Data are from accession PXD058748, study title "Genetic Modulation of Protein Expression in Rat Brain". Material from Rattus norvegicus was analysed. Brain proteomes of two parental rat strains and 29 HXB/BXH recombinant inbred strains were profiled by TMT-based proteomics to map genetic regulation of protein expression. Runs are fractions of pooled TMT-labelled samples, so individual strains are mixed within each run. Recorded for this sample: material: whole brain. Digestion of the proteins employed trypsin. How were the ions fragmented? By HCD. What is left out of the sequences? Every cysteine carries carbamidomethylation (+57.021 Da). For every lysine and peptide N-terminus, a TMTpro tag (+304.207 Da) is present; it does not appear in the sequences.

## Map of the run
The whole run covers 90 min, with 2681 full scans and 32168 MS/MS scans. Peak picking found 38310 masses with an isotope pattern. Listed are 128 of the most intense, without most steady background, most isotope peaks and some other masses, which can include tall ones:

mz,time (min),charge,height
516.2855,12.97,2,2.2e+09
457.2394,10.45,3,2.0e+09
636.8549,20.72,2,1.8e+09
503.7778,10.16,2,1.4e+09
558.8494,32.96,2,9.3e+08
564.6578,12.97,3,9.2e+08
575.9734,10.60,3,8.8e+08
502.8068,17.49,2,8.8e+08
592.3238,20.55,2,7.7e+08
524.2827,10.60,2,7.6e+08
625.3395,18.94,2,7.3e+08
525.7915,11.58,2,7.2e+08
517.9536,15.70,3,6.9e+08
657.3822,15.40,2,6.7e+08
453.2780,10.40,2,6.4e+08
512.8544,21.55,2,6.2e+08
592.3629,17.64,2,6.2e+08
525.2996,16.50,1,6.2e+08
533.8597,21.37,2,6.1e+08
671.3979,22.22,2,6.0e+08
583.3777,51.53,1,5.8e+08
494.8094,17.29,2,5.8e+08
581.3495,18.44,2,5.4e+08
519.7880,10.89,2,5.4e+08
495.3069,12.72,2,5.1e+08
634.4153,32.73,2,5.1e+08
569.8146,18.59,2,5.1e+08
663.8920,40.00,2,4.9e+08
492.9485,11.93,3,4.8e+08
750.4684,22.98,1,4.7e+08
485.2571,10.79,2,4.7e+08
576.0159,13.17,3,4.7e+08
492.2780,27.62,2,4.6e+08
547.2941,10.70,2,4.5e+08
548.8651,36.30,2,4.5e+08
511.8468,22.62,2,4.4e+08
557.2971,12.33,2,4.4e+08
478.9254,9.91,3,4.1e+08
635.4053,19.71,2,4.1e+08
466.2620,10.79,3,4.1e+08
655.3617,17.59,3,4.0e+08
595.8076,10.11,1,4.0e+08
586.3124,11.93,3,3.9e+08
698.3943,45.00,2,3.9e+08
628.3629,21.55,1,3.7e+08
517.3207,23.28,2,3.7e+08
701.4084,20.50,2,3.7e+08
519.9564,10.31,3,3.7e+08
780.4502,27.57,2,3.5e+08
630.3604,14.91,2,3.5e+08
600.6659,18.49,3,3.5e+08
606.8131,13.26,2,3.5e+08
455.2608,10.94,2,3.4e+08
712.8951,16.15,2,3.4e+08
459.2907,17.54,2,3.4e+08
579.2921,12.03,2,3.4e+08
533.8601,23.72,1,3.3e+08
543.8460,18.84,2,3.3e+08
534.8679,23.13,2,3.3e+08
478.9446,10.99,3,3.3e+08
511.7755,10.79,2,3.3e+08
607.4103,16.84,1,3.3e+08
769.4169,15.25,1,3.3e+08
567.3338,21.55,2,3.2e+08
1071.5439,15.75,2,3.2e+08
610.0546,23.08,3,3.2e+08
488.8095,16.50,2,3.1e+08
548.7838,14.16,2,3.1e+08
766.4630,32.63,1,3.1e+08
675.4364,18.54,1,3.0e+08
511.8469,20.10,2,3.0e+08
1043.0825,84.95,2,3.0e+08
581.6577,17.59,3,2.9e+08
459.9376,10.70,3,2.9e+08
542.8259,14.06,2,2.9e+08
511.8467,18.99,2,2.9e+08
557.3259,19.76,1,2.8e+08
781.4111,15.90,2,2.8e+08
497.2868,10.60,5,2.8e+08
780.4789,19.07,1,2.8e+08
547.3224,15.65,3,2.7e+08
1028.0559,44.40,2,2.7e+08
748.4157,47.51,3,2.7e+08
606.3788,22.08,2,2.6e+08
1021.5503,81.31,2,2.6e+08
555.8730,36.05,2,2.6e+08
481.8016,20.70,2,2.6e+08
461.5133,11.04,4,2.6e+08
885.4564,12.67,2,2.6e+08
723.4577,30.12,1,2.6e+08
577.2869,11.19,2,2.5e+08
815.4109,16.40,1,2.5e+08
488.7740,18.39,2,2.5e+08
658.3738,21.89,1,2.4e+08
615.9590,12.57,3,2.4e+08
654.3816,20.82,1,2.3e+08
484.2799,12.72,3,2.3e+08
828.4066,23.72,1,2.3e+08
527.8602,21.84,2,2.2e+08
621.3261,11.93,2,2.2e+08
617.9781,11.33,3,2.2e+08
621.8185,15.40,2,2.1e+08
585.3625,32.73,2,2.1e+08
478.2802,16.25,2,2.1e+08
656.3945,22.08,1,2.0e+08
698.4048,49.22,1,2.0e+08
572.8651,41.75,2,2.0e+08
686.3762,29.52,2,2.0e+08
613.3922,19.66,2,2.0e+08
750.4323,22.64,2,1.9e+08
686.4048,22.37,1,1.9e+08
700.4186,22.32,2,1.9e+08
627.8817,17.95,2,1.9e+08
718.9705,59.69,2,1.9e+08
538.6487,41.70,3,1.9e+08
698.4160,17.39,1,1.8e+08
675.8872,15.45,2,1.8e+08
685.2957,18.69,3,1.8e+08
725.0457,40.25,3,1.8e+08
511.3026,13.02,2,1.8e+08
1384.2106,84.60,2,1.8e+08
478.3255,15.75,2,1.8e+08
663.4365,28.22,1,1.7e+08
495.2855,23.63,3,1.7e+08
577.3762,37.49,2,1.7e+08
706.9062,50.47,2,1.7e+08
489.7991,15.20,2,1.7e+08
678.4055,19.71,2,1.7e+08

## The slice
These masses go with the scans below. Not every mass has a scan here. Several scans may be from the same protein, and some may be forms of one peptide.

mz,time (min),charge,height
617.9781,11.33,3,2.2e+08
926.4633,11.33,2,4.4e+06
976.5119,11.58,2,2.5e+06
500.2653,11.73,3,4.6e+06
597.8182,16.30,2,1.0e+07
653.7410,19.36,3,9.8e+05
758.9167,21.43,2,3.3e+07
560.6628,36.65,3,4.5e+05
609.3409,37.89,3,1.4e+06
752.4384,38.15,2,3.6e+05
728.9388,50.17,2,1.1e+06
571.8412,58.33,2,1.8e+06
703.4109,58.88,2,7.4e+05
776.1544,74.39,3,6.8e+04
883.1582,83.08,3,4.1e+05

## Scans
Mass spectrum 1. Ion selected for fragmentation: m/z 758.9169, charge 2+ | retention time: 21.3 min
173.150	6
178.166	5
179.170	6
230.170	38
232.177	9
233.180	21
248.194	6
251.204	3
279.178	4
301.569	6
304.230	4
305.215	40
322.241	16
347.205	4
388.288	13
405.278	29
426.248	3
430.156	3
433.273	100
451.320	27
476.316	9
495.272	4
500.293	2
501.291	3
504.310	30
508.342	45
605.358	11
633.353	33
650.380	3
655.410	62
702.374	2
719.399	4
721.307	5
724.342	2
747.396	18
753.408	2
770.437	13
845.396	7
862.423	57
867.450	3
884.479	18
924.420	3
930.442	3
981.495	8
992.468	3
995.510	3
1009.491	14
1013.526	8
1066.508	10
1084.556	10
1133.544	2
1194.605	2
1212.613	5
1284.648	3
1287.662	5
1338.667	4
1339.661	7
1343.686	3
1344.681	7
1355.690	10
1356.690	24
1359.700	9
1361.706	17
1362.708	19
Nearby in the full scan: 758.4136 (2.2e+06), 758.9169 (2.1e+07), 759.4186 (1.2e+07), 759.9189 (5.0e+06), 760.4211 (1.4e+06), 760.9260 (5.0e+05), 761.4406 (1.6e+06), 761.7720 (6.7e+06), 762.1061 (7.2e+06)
Candidates:
  QATEQM(ox)GK (0.50)
Explained peaks:
173.150	6	?
178.166	5	?
179.170	6	?
230.170	38	?
232.177	9	?
233.180	21	?
248.194	6	?
251.204	3	?
279.178	4	?
301.569	6	?
304.230	4	?
305.215	40	intact tag
322.241	16	?
347.205	4	?
388.288	13	?
405.278	29	a1
426.248	3	?
430.156	3	?
433.273	100	b1
451.320	27	y1
476.316	9	a2
495.272	4	?
500.293	2	?
501.291	3	?
504.310	30	b2
508.342	45	y2
605.358	11	b3
633.353	33	?
650.380	3	?
655.410	62	?
702.374	2	?
719.399	4	?
721.307	5	?
724.342	2	?
747.396	18	?
753.408	2	?
770.437	13	?
845.396	7	?
862.423	57	?
867.450	3	?
884.479	18	?
924.420	3	?
930.442	3	?
981.495	8	a6
992.468	3	b6-NH3
995.510	3	y6-H2O
1009.491	14	b6
1013.526	8	y6
1066.508	10	b7
1084.556	10	y7
1133.544	2	?
1194.605	2	?
1212.613	5	?
1284.648	3	?
1287.662	5	?
1338.667	4	?
1339.661	7	?
1343.686	3	?
1344.681	7	?
1355.690	10	?
1356.690	24	?
1359.700	9	?
1361.706	17	?
1362.708	19	?

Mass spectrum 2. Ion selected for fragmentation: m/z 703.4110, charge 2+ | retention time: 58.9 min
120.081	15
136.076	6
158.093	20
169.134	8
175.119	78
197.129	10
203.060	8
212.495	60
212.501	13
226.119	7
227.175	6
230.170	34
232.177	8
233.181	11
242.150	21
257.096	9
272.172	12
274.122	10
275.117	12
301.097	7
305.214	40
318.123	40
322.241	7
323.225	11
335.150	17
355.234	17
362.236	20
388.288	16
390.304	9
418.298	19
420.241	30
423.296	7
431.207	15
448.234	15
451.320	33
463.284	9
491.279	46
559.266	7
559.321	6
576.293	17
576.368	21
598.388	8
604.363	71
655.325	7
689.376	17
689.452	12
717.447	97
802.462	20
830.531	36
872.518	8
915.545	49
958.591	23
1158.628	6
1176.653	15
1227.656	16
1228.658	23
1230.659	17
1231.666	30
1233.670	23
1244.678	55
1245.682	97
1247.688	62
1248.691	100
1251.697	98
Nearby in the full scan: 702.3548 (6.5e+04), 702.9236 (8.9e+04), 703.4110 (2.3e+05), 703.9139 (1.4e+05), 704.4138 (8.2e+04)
Candidates:
  GELLLQLCR (0.99)
Explained peaks:
120.081	15	?
136.076	6	?
158.093	20	y1-NH3
169.134	8	?
175.119	78	y1
197.129	10	?
203.060	8	?
212.495	60	?
212.501	13	?
226.119	7	?
227.175	6	?
230.170	34	?
232.177	8	?
233.181	11	?
242.150	21	?
257.096	9	?
272.172	12	?
274.122	10	?
275.117	12	?
301.097	7	?
305.214	40	intact tag
318.123	40	y2-NH3
322.241	7	?
323.225	11	?
335.150	17	y2
355.234	17	LLQ internal
362.236	20	b1
388.288	16	?
390.304	9	?
418.298	19	?
420.241	30	?
423.296	7	?
431.207	15	y3-NH3
448.234	15	y3
451.320	33	?
463.284	9	a2
491.279	46	b2
559.266	7	y4-NH3
559.321	6	?
576.293	17	y4
576.368	21	a3
598.388	8	?
604.363	71	b3
655.325	7	?
689.376	17	y5
689.452	12	a4
717.447	97	b4
802.462	20	y6
830.531	36	b5
872.518	8	?
915.545	49	y7
958.591	23	b6
1158.628	6	?
1176.653	15	?
1227.656	16	?
1228.658	23	?
1230.659	17	?
1231.666	30	?
1233.670	23	?
1244.678	55	?
1245.682	97	?
1247.688	62	?
1248.691	100	?
1251.697	98	?

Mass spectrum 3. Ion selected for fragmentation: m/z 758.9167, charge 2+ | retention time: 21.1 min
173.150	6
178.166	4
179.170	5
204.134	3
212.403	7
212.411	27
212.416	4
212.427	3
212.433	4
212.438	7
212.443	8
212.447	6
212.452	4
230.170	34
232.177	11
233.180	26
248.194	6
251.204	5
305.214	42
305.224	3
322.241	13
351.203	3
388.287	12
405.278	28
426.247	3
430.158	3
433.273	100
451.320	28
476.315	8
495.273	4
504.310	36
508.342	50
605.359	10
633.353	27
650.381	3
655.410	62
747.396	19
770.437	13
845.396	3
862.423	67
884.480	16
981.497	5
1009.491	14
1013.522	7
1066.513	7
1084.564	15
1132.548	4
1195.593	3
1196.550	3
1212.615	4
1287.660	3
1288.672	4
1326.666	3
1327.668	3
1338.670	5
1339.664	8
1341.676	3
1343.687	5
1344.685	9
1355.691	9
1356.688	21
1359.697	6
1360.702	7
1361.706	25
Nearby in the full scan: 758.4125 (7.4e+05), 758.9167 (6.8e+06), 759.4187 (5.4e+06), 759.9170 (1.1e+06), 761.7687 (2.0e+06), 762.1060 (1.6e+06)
Candidates:
  QATEQM(ox)GK (0.40)
Explained peaks:
173.150	6	?
178.166	4	?
179.170	5	?
204.134	3	?
212.403	7	?
212.411	27	?
212.416	4	?
212.427	3	?
212.433	4	?
212.438	7	?
212.443	8	?
212.447	6	?
212.452	4	?
230.170	34	?
232.177	11	?
233.180	26	?
248.194	6	?
251.204	5	?
305.214	42	intact tag
305.224	3	?
322.241	13	?
351.203	3	?
388.287	12	?
405.278	28	a1
426.247	3	?
430.158	3	?
433.273	100	b1
451.320	28	y1
476.315	8	a2
495.273	4	?
504.310	36	b2
508.342	50	y2
605.359	10	b3
633.353	27	?
650.381	3	?
655.410	62	?
747.396	19	?
770.437	13	?
845.396	3	?
862.423	67	?
884.480	16	?
981.497	5	a6
1009.491	14	b6
1013.522	7	y6
1066.513	7	b7
1084.564	15	y7
1132.548	4	?
1195.593	3	?
1196.550	3	?
1212.615	4	?
1287.660	3	?
1288.672	4	?
1326.666	3	?
1327.668	3	?
1338.670	5	?
1339.664	8	?
1341.676	3	?
1343.687	5	?
1344.685	9	?
1355.691	9	?
1356.688	21	?
1359.697	6	?
1360.702	7	?
1361.706	25	?

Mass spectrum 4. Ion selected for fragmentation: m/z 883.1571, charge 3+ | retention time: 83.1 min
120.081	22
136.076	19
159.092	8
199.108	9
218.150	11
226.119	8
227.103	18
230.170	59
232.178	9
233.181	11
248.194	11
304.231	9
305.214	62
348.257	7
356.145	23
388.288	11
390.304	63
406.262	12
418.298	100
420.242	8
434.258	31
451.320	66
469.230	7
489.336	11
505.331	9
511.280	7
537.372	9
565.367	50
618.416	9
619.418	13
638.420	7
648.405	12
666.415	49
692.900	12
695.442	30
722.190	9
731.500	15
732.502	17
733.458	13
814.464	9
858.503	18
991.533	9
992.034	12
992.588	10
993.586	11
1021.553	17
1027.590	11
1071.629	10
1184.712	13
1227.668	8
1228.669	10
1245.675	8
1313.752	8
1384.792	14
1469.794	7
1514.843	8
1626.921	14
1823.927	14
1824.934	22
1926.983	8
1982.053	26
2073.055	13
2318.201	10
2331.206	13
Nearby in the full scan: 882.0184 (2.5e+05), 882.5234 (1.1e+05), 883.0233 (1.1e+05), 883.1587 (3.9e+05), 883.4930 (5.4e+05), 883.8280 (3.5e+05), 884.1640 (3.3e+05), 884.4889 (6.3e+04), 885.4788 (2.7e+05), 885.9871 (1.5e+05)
Candidates:
  IFTPEELEAEIGRYPFK (0.99)
Explained peaks:
120.081	22	Imm-F
136.076	19	Imm-Y
159.092	8	?
199.108	9	TP internal
218.150	11	?
226.119	8	?
227.103	18	PE internal
230.170	59	?
232.178	9	?
233.181	11	?
248.194	11	?
304.231	9	?
305.214	62	intact tag
348.257	7	?
356.145	23	PEE internal
388.288	11	?
390.304	63	a1
406.262	12	?
418.298	100	b1
420.242	8	?
434.258	31	?
451.320	66	y1
469.230	7	PEEL internal
489.336	11	?
505.331	9	?
511.280	7	?
537.372	9	a2
565.367	50	b2
618.416	9	?
619.418	13	?
638.420	7	a3
648.405	12	b3-H2O
666.415	49	b3
692.900	12	y9++
695.442	30	y3
722.190	9	?
731.500	15	?
732.502	17	?
733.458	13	?
814.464	9	?
858.503	18	y4
991.533	9	y14++
992.034	12	y14++ iso1
992.588	10	?
993.586	11	?
1021.553	17	b6
1027.590	11	?
1071.629	10	y6
1184.712	13	y7
1227.668	8	?
1228.669	10	?
1245.675	8	b8-H2O
1313.752	8	y8
1384.792	14	y9
1469.794	7	?
1514.843	8	?
1626.921	14	y11
1823.927	14	?
1824.934	22	?
1926.983	8	?
1982.053	26	y14
2073.055	13	?
2318.201	10	?
2331.206	13	?

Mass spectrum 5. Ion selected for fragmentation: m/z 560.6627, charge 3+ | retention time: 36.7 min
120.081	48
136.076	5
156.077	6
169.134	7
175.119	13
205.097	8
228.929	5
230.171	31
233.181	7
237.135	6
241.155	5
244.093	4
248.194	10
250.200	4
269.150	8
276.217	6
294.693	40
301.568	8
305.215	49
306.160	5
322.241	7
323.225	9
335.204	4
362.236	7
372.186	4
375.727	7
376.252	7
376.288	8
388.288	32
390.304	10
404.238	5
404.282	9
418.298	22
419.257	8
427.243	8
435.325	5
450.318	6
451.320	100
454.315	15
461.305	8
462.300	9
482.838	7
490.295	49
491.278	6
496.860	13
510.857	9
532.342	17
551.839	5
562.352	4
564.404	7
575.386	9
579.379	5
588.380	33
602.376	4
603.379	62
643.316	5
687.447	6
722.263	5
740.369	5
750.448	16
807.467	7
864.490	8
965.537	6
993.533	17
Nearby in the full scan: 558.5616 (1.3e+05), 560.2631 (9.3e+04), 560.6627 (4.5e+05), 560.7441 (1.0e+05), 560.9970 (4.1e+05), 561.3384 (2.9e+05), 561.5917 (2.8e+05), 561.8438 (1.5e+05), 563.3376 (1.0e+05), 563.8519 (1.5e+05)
Candidates:
  GGALFGGEVHK (0.99)
Explained peaks:
120.081	48	Imm-F
136.076	5	?
156.077	6	?
169.134	7	?
175.119	13	?
205.097	8	FG internal
228.929	5	?
230.171	31	?
233.181	7	?
237.135	6	VH internal
241.155	5	?
244.093	4	GGE internal
248.194	10	?
250.200	4	?
269.150	8	?
276.217	6	?
294.693	40	y2++
301.568	8	?
305.215	49	intact tag
306.160	5	?
322.241	7	?
323.225	9	?
335.204	4	?
362.236	7	b1
372.186	4	?
375.727	7	?
376.252	7	?
376.288	8	?
388.288	32	?
390.304	10	?
404.238	5	?
404.282	9	?
418.298	22	?
419.257	8	b2
427.243	8	?
435.325	5	?
450.318	6	?
451.320	100	y1
454.315	15	?
461.305	8	?
462.300	9	a3
482.838	7	?
490.295	49	b3
491.278	6	?
496.860	13	?
510.857	9	?
532.342	17	?
551.839	5	?
562.352	4	?
564.404	7	?
575.386	9	a4
579.379	5	?
588.380	33	y2
602.376	4	?
603.379	62	b4
643.316	5	?
687.447	6	y3
722.263	5	?
740.369	5	?
750.448	16	b5
807.467	7	b6
864.490	8	b7
965.537	6	a8
993.533	17	b8

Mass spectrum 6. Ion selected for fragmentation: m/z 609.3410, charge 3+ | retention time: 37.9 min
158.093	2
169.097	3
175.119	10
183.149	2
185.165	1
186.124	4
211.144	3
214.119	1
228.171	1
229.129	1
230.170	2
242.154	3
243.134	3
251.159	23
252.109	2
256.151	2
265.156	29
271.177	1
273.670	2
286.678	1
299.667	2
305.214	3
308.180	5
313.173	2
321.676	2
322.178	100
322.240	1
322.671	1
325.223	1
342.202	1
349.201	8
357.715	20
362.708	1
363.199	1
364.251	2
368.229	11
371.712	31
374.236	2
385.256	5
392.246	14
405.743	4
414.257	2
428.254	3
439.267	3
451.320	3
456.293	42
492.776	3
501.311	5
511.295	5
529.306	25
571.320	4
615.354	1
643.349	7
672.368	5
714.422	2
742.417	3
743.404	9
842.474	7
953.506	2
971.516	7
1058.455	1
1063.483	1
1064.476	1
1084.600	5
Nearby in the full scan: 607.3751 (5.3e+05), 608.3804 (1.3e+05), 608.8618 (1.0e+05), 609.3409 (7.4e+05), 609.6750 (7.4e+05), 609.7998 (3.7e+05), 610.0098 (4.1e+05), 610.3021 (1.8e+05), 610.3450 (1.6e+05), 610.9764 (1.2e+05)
Candidates:
  SHNVIEVATDAPLR (0.99)
Explained peaks:
158.093	2	y1-NH3
169.097	3	AP internal
175.119	10	y1
183.149	2	PL-CO internal
185.165	1	?
186.124	4	NV-CO internal
211.144	3	PL internal
214.119	1	NV internal
228.171	1	?
229.129	1	?
230.170	2	?
242.154	3	?
243.134	3	IE internal
251.159	23	?
252.109	2	HN internal
256.151	2	b2-H2O++
265.156	29	b2++
271.177	1	y2-NH3
273.670	2	?
286.678	1	?
299.667	2	?
305.214	3	intact tag
308.180	5	?
313.173	2	b3-H2O++
321.676	2	?
322.178	100	b3++
322.240	1	?
322.671	1	?
325.223	1	?
342.202	1	VIE internal
349.201	8	?
357.715	20	?
362.708	1	b4-H2O++
363.199	1	b4-NH3++
364.251	2	a1
368.229	11	y3-NH3
371.712	31	b4++
374.236	2	?
385.256	5	y3
392.246	14	b1
405.743	4	?
414.257	2	?
428.254	3	b5++
439.267	3	y4-NH3
451.320	3	?
456.293	42	y4
492.776	3	b6++
501.311	5	a2
511.295	5	b2-H2O
529.306	25	b2
571.320	4	y5
615.354	1	a3
643.349	7	b3
672.368	5	y6
714.422	2	a4
742.417	3	b4
743.404	9	y7
842.474	7	y8
953.506	2	y9-H2O
971.516	7	y9
1058.455	1	?
1063.483	1	?
1064.476	1	?
1084.600	5	y10

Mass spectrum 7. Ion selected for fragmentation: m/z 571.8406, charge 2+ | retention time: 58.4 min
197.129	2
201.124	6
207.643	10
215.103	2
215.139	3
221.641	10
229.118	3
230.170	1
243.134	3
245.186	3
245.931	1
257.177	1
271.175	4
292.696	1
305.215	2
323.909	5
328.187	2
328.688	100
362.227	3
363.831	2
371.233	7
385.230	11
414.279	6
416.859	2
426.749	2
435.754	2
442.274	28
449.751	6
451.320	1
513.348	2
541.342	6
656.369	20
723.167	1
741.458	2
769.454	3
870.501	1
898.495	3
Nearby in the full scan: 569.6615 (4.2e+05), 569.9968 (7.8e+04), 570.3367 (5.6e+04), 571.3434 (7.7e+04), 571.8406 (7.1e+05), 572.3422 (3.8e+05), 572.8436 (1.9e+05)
Candidates:
  HVDLEIL (0.95)
Explained peaks:
197.129	2	?
201.124	6	?
207.643	10	?
215.103	2	?
215.139	3	?
221.641	10	?
229.118	3	?
230.170	1	?
243.134	3	?
245.186	3	y2
245.931	1	?
257.177	1	?
271.175	4	?
292.696	1	?
305.215	2	intact tag
323.909	5	?
328.187	2	VDL internal
328.688	100	?
362.227	3	?
363.831	2	?
371.233	7	?
385.230	11	b4++
414.279	6	a1
416.859	2	?
426.749	2	?
435.754	2	?
442.274	28	b1
449.751	6	b5++
451.320	1	?
513.348	2	a2
541.342	6	b2
656.369	20	b3
723.167	1	?
741.458	2	a4
769.454	3	b4
870.501	1	a5
898.495	3	b5

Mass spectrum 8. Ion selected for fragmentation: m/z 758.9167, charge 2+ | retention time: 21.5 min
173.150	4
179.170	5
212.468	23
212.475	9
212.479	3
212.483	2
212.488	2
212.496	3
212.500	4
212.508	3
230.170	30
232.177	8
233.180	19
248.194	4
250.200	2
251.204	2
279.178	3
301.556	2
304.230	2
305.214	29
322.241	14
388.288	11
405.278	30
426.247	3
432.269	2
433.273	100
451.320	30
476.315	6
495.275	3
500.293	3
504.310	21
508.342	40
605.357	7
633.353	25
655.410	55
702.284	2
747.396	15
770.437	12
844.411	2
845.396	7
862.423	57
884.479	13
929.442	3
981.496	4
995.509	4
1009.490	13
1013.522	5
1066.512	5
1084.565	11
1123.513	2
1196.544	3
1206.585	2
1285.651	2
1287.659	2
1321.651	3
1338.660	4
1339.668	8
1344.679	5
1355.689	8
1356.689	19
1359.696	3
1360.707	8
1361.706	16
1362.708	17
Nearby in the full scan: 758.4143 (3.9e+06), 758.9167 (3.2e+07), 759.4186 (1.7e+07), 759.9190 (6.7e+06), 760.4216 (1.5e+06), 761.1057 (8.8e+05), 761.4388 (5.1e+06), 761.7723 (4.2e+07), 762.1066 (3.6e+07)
Candidates:
  QATEQM(ox)GK (0.45)
Explained peaks:
173.150	4	?
179.170	5	?
212.468	23	?
212.475	9	?
212.479	3	?
212.483	2	?
212.488	2	?
212.496	3	?
212.500	4	?
212.508	3	?
230.170	30	?
232.177	8	?
233.180	19	?
248.194	4	?
250.200	2	?
251.204	2	?
279.178	3	?
301.556	2	?
304.230	2	?
305.214	29	intact tag
322.241	14	?
388.288	11	?
405.278	30	a1
426.247	3	?
432.269	2	?
433.273	100	b1
451.320	30	y1
476.315	6	a2
495.275	3	?
500.293	3	?
504.310	21	b2
508.342	40	y2
605.357	7	b3
633.353	25	?
655.410	55	?
702.284	2	?
747.396	15	?
770.437	12	?
844.411	2	?
845.396	7	?
862.423	57	?
884.479	13	?
929.442	3	?
981.496	4	a6
995.509	4	y6-H2O
1009.490	13	b6
1013.522	5	y6
1066.512	5	b7
1084.565	11	y7
1123.513	2	?
1196.544	3	?
1206.585	2	?
1285.651	2	?
1287.659	2	?
1321.651	3	?
1338.660	4	?
1339.668	8	?
1344.679	5	?
1355.689	8	?
1356.689	19	?
1359.696	3	?
1360.707	8	?
1361.706	16	?
1362.708	17	?

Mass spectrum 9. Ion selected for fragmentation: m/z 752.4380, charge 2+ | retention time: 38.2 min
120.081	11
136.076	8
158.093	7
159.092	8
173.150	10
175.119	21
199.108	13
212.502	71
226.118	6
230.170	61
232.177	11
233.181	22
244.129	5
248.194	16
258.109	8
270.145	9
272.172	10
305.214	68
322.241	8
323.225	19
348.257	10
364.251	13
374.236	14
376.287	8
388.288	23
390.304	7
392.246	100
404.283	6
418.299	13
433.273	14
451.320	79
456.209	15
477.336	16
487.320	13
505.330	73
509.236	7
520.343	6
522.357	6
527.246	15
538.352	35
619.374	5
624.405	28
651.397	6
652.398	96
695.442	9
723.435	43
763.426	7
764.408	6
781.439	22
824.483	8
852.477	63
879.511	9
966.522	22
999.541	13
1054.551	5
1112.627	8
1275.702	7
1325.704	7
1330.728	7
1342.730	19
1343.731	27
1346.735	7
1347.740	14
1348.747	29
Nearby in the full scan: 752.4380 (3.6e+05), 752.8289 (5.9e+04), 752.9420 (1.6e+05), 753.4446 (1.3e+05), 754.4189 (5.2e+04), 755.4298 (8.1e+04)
Candidates:
  SLFAENSK (0.99)
Explained peaks:
120.081	11	Imm-F
136.076	8	?
158.093	7	?
159.092	8	?
173.150	10	?
175.119	21	?
199.108	13	?
212.502	71	?
226.118	6	?
230.170	61	?
232.177	11	?
233.181	22	?
244.129	5	?
248.194	16	?
258.109	8	?
270.145	9	?
272.172	10	?
305.214	68	intact tag
322.241	8	?
323.225	19	?
348.257	10	?
364.251	13	a1
374.236	14	?
376.287	8	?
388.288	23	?
390.304	7	?
392.246	100	b1
404.283	6	?
418.299	13	?
433.273	14	?
451.320	79	y1
456.209	15	?
477.336	16	a2
487.320	13	b2-H2O
505.330	73	b2
509.236	7	?
520.343	6	y2-H2O
522.357	6	?
527.246	15	?
538.352	35	y2
619.374	5	?
624.405	28	a3
651.397	6	?
652.398	96	b3
695.442	9	a4
723.435	43	b4
763.426	7	y4-H2O
764.408	6	y4-NH3
781.439	22	y4
824.483	8	a5
852.477	63	b5
879.511	9	?
966.522	22	b6
999.541	13	y6
1054.551	5	?
1112.627	8	y7
1275.702	7	?
1325.704	7	?
1330.728	7	?
1342.730	19	?
1343.731	27	?
1346.735	7	?
1347.740	14	?
1348.747	29	?

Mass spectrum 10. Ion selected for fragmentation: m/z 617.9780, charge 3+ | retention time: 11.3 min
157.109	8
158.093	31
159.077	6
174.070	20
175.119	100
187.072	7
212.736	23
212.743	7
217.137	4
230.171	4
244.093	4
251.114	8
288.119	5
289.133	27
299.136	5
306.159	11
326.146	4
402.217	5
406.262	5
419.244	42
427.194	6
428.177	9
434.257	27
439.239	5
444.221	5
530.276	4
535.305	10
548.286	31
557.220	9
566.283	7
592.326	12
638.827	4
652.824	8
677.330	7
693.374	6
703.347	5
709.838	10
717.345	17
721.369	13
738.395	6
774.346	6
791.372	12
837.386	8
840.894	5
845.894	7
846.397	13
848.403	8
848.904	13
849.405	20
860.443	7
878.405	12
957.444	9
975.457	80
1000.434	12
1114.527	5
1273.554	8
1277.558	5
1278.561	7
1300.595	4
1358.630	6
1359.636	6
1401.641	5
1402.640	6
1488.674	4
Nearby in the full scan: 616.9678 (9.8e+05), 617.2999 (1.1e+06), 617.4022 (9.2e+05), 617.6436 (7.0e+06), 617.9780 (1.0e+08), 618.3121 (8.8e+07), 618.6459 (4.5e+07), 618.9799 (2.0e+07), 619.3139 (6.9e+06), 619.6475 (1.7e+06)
Candidates:
  ETGERPSNEEIMR (0.99)
Explained peaks:
157.109	8	y1-H2O
158.093	31	y1-NH3
159.077	6	TG internal
174.070	20	?
175.119	100	y1
187.072	7	GE internal
212.736	23	?
212.743	7	?
217.137	4	?
230.171	4	?
244.093	4	NE internal
251.114	8	?
288.119	5	TGE internal
289.133	27	y2-NH3
299.136	5	PSN internal
306.159	11	y2
326.146	4	?
402.217	5	y3-NH3
406.262	5	a1
419.244	42	y3
427.194	6	?
428.177	9	PSNE internal
434.257	27	b1
439.239	5	b5++
444.221	5	TGER internal
530.276	4	y4-H2O
535.305	10	b2
548.286	31	y4
557.220	9	PSNEE internal
566.283	7	y9++
592.326	12	b3
638.827	4	?
652.824	8	b9++
677.330	7	y5
693.374	6	a4
703.347	5	?
709.838	10	y12++
717.345	17	b10++
721.369	13	b4
738.395	6	?
774.346	6	y6-NH3
791.372	12	y6
837.386	8	?
840.894	5	?
845.894	7	?
846.397	13	?
848.403	8	?
848.904	13	?
849.405	20	?
860.443	7	b5-NH3
878.405	12	y7
957.444	9	y8-H2O
975.457	80	y8
1000.434	12	?
1114.527	5	y9-NH3
1273.554	8	?
1277.558	5	?
1278.561	7	?
1300.595	4	y11-NH3
1358.630	6	?
1359.636	6	?
1401.641	5	y12-NH3
1402.640	6	y12-NH3 iso1
1488.674	4	?

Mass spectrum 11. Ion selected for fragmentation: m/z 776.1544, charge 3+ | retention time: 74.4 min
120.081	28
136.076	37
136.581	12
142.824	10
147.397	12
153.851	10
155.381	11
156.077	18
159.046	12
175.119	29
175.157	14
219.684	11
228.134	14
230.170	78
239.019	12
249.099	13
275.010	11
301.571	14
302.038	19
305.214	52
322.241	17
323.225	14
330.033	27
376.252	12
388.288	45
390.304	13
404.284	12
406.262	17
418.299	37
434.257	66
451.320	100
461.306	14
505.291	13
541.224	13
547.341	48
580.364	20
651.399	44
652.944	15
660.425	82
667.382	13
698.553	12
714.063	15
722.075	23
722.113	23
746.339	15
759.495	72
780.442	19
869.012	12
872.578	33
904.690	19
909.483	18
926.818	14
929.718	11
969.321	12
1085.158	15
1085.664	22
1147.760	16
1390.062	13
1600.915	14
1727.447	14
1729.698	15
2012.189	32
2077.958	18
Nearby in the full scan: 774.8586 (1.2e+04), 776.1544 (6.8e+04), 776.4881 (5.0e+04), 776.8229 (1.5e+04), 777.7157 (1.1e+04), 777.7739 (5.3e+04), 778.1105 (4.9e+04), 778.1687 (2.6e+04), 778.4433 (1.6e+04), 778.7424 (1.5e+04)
Candidates:
  ELLVLKLEEAEK (0.99)
Explained peaks:
120.081	28	?
136.076	37	?
136.581	12	?
142.824	10	?
147.397	12	?
153.851	10	?
155.381	11	?
156.077	18	?
159.046	12	?
175.119	29	?
175.157	14	?
219.684	11	?
228.134	14	?
230.170	78	?
239.019	12	?
249.099	13	?
275.010	11	?
301.571	14	?
302.038	19	?
305.214	52	intact tag
322.241	17	?
323.225	14	?
330.033	27	?
376.252	12	?
388.288	45	?
390.304	13	?
404.284	12	?
406.262	17	a1
418.299	37	?
434.257	66	b1
451.320	100	y1
461.306	14	?
505.291	13	?
541.224	13	?
547.341	48	b2
580.364	20	y2
651.399	44	y3
652.944	15	b6++
660.425	82	b3
667.382	13	?
698.553	12	?
714.063	15	?
722.075	23	?
722.113	23	?
746.339	15	?
759.495	72	b4
780.442	19	y4
869.012	12	?
872.578	33	b5
904.690	19	?
909.483	18	y5
926.818	14	?
929.718	11	?
969.321	12	?
1085.158	15	?
1085.664	22	?
1147.760	16	?
1390.062	13	?
1600.915	14	?
1727.447	14	?
1729.698	15	?
2012.189	32	?
2077.958	18	?

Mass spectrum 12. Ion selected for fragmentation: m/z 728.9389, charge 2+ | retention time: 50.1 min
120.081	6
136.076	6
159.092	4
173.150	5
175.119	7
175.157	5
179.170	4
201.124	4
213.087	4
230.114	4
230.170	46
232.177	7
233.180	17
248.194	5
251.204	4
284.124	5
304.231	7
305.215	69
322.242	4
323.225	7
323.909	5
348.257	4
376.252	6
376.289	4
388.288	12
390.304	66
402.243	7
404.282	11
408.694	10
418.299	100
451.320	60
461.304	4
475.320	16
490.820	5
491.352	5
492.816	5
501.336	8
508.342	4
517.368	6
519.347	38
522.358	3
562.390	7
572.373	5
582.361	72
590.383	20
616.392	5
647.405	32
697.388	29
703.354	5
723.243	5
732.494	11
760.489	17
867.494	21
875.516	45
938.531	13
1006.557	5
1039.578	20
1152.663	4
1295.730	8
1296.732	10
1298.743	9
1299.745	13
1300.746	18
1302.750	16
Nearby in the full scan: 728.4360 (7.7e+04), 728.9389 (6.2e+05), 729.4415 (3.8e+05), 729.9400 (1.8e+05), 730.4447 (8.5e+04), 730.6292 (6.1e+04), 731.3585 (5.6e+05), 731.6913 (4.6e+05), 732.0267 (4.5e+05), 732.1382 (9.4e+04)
Candidates:
  ITAGLDMK (0.99)
Explained peaks:
120.081	6	?
136.076	6	?
159.092	4	?
173.150	5	?
175.119	7	?
175.157	5	?
179.170	4	?
201.124	4	?
213.087	4	?
230.114	4	TAG internal
230.170	46	?
232.177	7	?
233.180	17	?
248.194	5	?
251.204	4	?
284.124	5	?
304.231	7	?
305.215	69	intact tag
322.242	4	?
323.225	7	?
323.909	5	?
348.257	4	?
376.252	6	?
376.289	4	?
388.288	12	?
390.304	66	a1
402.243	7	?
404.282	11	?
408.694	10	?
418.299	100	b1
451.320	60	y1
461.304	4	?
475.320	16	?
490.820	5	?
491.352	5	a2
492.816	5	?
501.336	8	b2-H2O
508.342	4	?
517.368	6	?
519.347	38	b2
522.358	3	?
562.390	7	a3
572.373	5	b3-H2O
582.361	72	y2
590.383	20	b3
616.392	5	?
647.405	32	b4
697.388	29	y3
703.354	5	?
723.243	5	?
732.494	11	a5
760.489	17	b5
867.494	21	y5
875.516	45	b6
938.531	13	y6
1006.557	5	b7
1039.578	20	y7
1152.663	4	?
1295.730	8	?
1296.732	10	?
1298.743	9	?
1299.745	13	?
1300.746	18	?
1302.750	16	?

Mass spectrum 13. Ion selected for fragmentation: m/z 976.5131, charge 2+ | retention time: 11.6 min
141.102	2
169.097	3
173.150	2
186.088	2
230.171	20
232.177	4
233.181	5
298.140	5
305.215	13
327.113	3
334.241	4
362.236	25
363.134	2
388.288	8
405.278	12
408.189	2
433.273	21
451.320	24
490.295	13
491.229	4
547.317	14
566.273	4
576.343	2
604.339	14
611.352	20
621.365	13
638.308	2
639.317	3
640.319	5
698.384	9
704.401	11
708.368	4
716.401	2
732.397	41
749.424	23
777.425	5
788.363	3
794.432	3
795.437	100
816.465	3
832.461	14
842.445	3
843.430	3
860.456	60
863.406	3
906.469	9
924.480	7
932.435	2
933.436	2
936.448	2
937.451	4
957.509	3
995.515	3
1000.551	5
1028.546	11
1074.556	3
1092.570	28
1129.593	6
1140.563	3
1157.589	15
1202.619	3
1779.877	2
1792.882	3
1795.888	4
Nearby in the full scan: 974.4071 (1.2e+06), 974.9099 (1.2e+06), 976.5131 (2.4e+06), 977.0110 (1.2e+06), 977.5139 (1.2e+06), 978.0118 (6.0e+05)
Candidates:
  GAGGGQQPAEPSCK (0.99)
Explained peaks:
141.102	2	PA-CO internal
169.097	3	PA internal
173.150	2	?
186.088	2	GQ internal
230.171	20	?
232.177	4	?
233.181	5	?
298.140	5	PAE internal
305.215	13	intact tag
327.113	3	?
334.241	4	a1
362.236	25	b1
363.134	2	?
388.288	8	?
405.278	12	a2
408.189	2	?
433.273	21	b2
451.320	24	y1
490.295	13	b3
491.229	4	?
547.317	14	b4
566.273	4	?
576.343	2	a5
604.339	14	b5
611.352	20	y2
621.365	13	?
638.308	2	?
639.317	3	?
640.319	5	?
698.384	9	y3
704.401	11	a6
708.368	4	?
716.401	2	?
732.397	41	b6
749.424	23	?
777.425	5	y4-H2O
788.363	3	?
794.432	3	?
795.437	100	y4
816.465	3	?
832.461	14	a7
842.445	3	b7-H2O
843.430	3	b7-NH3
860.456	60	b7
863.406	3	?
906.469	9	y5-H2O
924.480	7	y5
932.435	2	?
933.436	2	?
936.448	2	?
937.451	4	?
957.509	3	b8
995.515	3	y6
1000.551	5	a9
1028.546	11	b9
1074.556	3	y7-H2O
1092.570	28	y7
1129.593	6	a10
1140.563	3	b10-NH3
1157.589	15	b10
1202.619	3	y8-H2O
1779.877	2	?
1792.882	3	?
1795.888	4	?

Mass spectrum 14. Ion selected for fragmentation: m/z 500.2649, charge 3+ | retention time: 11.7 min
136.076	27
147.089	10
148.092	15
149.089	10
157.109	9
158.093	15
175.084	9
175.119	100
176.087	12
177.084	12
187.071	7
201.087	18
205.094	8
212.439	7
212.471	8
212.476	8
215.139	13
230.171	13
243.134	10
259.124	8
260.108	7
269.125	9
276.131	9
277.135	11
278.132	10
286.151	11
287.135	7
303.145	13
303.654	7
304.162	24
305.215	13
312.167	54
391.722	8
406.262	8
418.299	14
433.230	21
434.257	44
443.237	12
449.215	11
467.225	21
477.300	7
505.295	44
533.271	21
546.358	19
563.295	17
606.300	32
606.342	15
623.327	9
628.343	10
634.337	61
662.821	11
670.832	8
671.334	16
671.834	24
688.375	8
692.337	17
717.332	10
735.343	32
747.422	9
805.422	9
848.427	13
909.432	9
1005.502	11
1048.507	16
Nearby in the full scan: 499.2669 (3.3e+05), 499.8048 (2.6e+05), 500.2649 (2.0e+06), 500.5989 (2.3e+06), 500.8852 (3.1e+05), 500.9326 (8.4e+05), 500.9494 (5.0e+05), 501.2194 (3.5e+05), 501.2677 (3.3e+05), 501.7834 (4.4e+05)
Candidates:
  EAEIEYRER (0.99)
Explained peaks:
136.076	27	Imm-Y
147.089	10	?
148.092	15	?
149.089	10	?
157.109	9	y1-H2O
158.093	15	y1-NH3
175.084	9	?
175.119	100	y1
176.087	12	?
177.084	12	?
187.071	7	?
201.087	18	AE internal
205.094	8	?
212.439	7	?
212.471	8	?
212.476	8	?
215.139	13	EI-CO internal
230.171	13	?
243.134	10	EI internal
259.124	8	?
260.108	7	?
269.125	9	?
276.131	9	?
277.135	11	?
278.132	10	?
286.151	11	y2-H2O
287.135	7	y2-NH3
303.145	13	?
303.654	7	y4-NH3++
304.162	24	y2
305.215	13	intact tag
312.167	54	y4++
391.722	8	?
406.262	8	a1
418.299	14	?
433.230	21	y6++
434.257	44	b1
443.237	12	y3-NH3
449.215	11	EYR internal
467.225	21	?
477.300	7	a2
505.295	44	b2
533.271	21	y8++
546.358	19	?
563.295	17	?
606.300	32	y4-NH3
606.342	15	a3
623.327	9	y4
628.343	10	?
634.337	61	b3
662.821	11	?
670.832	8	?
671.334	16	?
671.834	24	?
688.375	8	?
692.337	17	?
717.332	10	?
735.343	32	y5-NH3
747.422	9	b4
805.422	9	?
848.427	13	y6-NH3
909.432	9	?
1005.502	11	?
1048.507	16	y8-NH3

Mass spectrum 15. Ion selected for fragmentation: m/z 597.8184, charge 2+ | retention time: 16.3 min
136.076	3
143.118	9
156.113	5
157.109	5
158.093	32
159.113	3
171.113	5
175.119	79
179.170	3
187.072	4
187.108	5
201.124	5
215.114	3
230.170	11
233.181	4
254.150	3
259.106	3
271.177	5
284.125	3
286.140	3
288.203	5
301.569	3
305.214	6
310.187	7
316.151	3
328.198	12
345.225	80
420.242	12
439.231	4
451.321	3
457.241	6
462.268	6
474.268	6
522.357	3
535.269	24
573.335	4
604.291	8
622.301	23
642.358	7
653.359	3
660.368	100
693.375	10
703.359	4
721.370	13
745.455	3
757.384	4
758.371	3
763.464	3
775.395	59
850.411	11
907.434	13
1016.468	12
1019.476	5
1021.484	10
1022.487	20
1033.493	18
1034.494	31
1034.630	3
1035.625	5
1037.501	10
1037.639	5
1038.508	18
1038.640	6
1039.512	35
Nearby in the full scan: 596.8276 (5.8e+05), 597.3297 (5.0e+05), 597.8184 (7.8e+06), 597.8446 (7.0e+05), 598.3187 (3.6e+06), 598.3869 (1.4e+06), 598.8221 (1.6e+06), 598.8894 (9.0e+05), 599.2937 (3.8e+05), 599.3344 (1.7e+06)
Candidates:
  DDSVEGLR (0.99)
Explained peaks:
136.076	3	?
143.118	9	GL-CO internal
156.113	5	?
157.109	5	y1-H2O
158.093	32	y1-NH3
159.113	3	SV-CO internal
171.113	5	GL internal
175.119	79	y1
179.170	3	?
187.072	4	EG internal
187.108	5	SV internal
201.124	5	?
215.114	3	?
230.170	11	?
233.181	4	?
254.150	3	?
259.106	3	?
271.177	5	y2-NH3
284.125	3	?
286.140	3	VEG internal
288.203	5	y2
301.569	3	?
305.214	6	intact tag
310.187	7	?
316.151	3	SVE internal
328.198	12	y3-NH3
345.225	80	y3
420.242	12	b1
439.231	4	?
451.321	3	?
457.241	6	y4-NH3
462.268	6	?
474.268	6	y4
522.357	3	?
535.269	24	b2
573.335	4	y5
604.291	8	b3-H2O
622.301	23	b3
642.358	7	y6-H2O
653.359	3	?
660.368	100	y6
693.375	10	a4
703.359	4	b4-H2O
721.370	13	b4
745.455	3	?
757.384	4	y7-H2O
758.371	3	y7-NH3
763.464	3	?
775.395	59	y7
850.411	11	b5
907.434	13	b6
1016.468	12	?
1019.476	5	?
1021.484	10	?
1022.487	20	?
1033.493	18	?
1034.494	31	?
1034.630	3	?
1035.625	5	?
1037.501	10	?
1037.639	5	?
1038.508	18	?
1038.640	6	?
1039.512	35	?

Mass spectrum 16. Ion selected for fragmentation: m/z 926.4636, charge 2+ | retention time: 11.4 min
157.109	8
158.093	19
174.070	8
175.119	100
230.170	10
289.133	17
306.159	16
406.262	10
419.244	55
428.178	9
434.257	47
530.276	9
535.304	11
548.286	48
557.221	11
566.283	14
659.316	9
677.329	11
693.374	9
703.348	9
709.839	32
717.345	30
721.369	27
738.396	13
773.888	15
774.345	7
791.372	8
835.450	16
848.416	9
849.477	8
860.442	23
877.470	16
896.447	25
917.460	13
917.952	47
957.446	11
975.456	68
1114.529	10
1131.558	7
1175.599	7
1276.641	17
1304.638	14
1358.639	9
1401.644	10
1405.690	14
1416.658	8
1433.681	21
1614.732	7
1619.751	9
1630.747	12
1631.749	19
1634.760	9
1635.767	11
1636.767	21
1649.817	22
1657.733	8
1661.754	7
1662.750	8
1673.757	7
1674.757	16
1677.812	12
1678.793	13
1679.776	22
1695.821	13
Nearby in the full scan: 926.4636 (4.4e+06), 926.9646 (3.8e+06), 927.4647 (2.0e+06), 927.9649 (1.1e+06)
Same neutral mass as scan 10, in a different charge state and at about the same time. Recurring here: that scan's y2, y3, y4, y5, y6, y8, y9++ and y12++.
Candidates:
  ETGERPSNEEIMR (0.99)
Explained peaks:
157.109	8	y1-H2O
158.093	19	y1-NH3
174.070	8	?
175.119	100	y1
230.170	10	?
289.133	17	y2-NH3
306.159	16	y2
406.262	10	a1
419.244	55	y3
428.178	9	PSNE internal
434.257	47	b1
530.276	9	y4-H2O
535.304	11	b2
548.286	48	y4
557.221	11	PSNEE internal
566.283	14	y9++
659.316	9	y11++
677.329	11	y5
693.374	9	a4
703.348	9	?
709.839	32	y12++
717.345	30	b10++
721.369	27	b4
738.396	13	?
773.888	15	b11++
774.345	7	y6-NH3
791.372	8	y6
835.450	16	?
848.416	9	?
849.477	8	a5
860.442	23	b5-NH3
877.470	16	b5
896.447	25	?
917.460	13	prec-H2O++
917.952	47	prec-NH3++
957.446	11	y8-H2O
975.456	68	y8
1114.529	10	y9-NH3
1131.558	7	y9
1175.599	7	b8
1276.641	17	a9
1304.638	14	b9
1358.639	9	?
1401.644	10	y12-NH3
1405.690	14	a10
1416.658	8	b10-NH3
1433.681	21	b10
1614.732	7	?
1619.751	9	?
1630.747	12	?
1631.749	19	?
1634.760	9	?
1635.767	11	?
1636.767	21	?
1649.817	22	a12
1657.733	8	?
1661.754	7	?
1662.750	8	?
1673.757	7	?
1674.757	16	?
1677.812	12	b12
1678.793	13	?
1679.776	22	?
1695.821	13	?

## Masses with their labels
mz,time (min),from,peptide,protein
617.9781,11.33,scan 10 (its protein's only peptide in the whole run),ETGERPSNEEIMR,Letm1 (rests on one peptide)
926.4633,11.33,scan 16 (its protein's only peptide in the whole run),ETGERPSNEEIMR,Letm1 (rests on one peptide)
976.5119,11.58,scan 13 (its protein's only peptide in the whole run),GAGGGQQPAEPSCK,Adra2a (rests on one peptide)
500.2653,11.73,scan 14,EAEIEYRER,Slc30a9
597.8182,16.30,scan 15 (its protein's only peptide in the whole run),DDSVEGLR,Vps36 (rests on one peptide)
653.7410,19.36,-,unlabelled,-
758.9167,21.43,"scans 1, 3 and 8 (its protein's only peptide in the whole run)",QATEQM(ox)GK (only a guess),"Ccdc89, if the peptide is right (rests on one peptide)"
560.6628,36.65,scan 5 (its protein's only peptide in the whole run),GGALFGGEVHK,Tmpo (rests on one peptide)
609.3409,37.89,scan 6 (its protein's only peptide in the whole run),SHNVIEVATDAPLR,Phlpp1 (rests on one peptide)
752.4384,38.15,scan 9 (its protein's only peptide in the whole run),SLFAENSK,Dhx57 (rests on one peptide)
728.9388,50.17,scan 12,ITAGLDMK,Cct2
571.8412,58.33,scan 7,HVDLEIL,Slc30a9
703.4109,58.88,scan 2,GELLLQLCR,Naa15
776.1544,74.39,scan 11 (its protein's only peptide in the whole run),ELLVLKLEEAEK,Rnf214 (rests on one peptide)
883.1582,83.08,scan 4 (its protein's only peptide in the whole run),IFTPEELEAEIGRYPFK,Hspa13 (rests on one peptide)

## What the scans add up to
- Scans 7 and 14: 2 peptides of Proton-coupled zinc antiporter SLC30A9, mitochondrial (Slc30a9, A0A8I5ZUD8). These scans cover residues 195-203 and 561-567 of its 567 residues.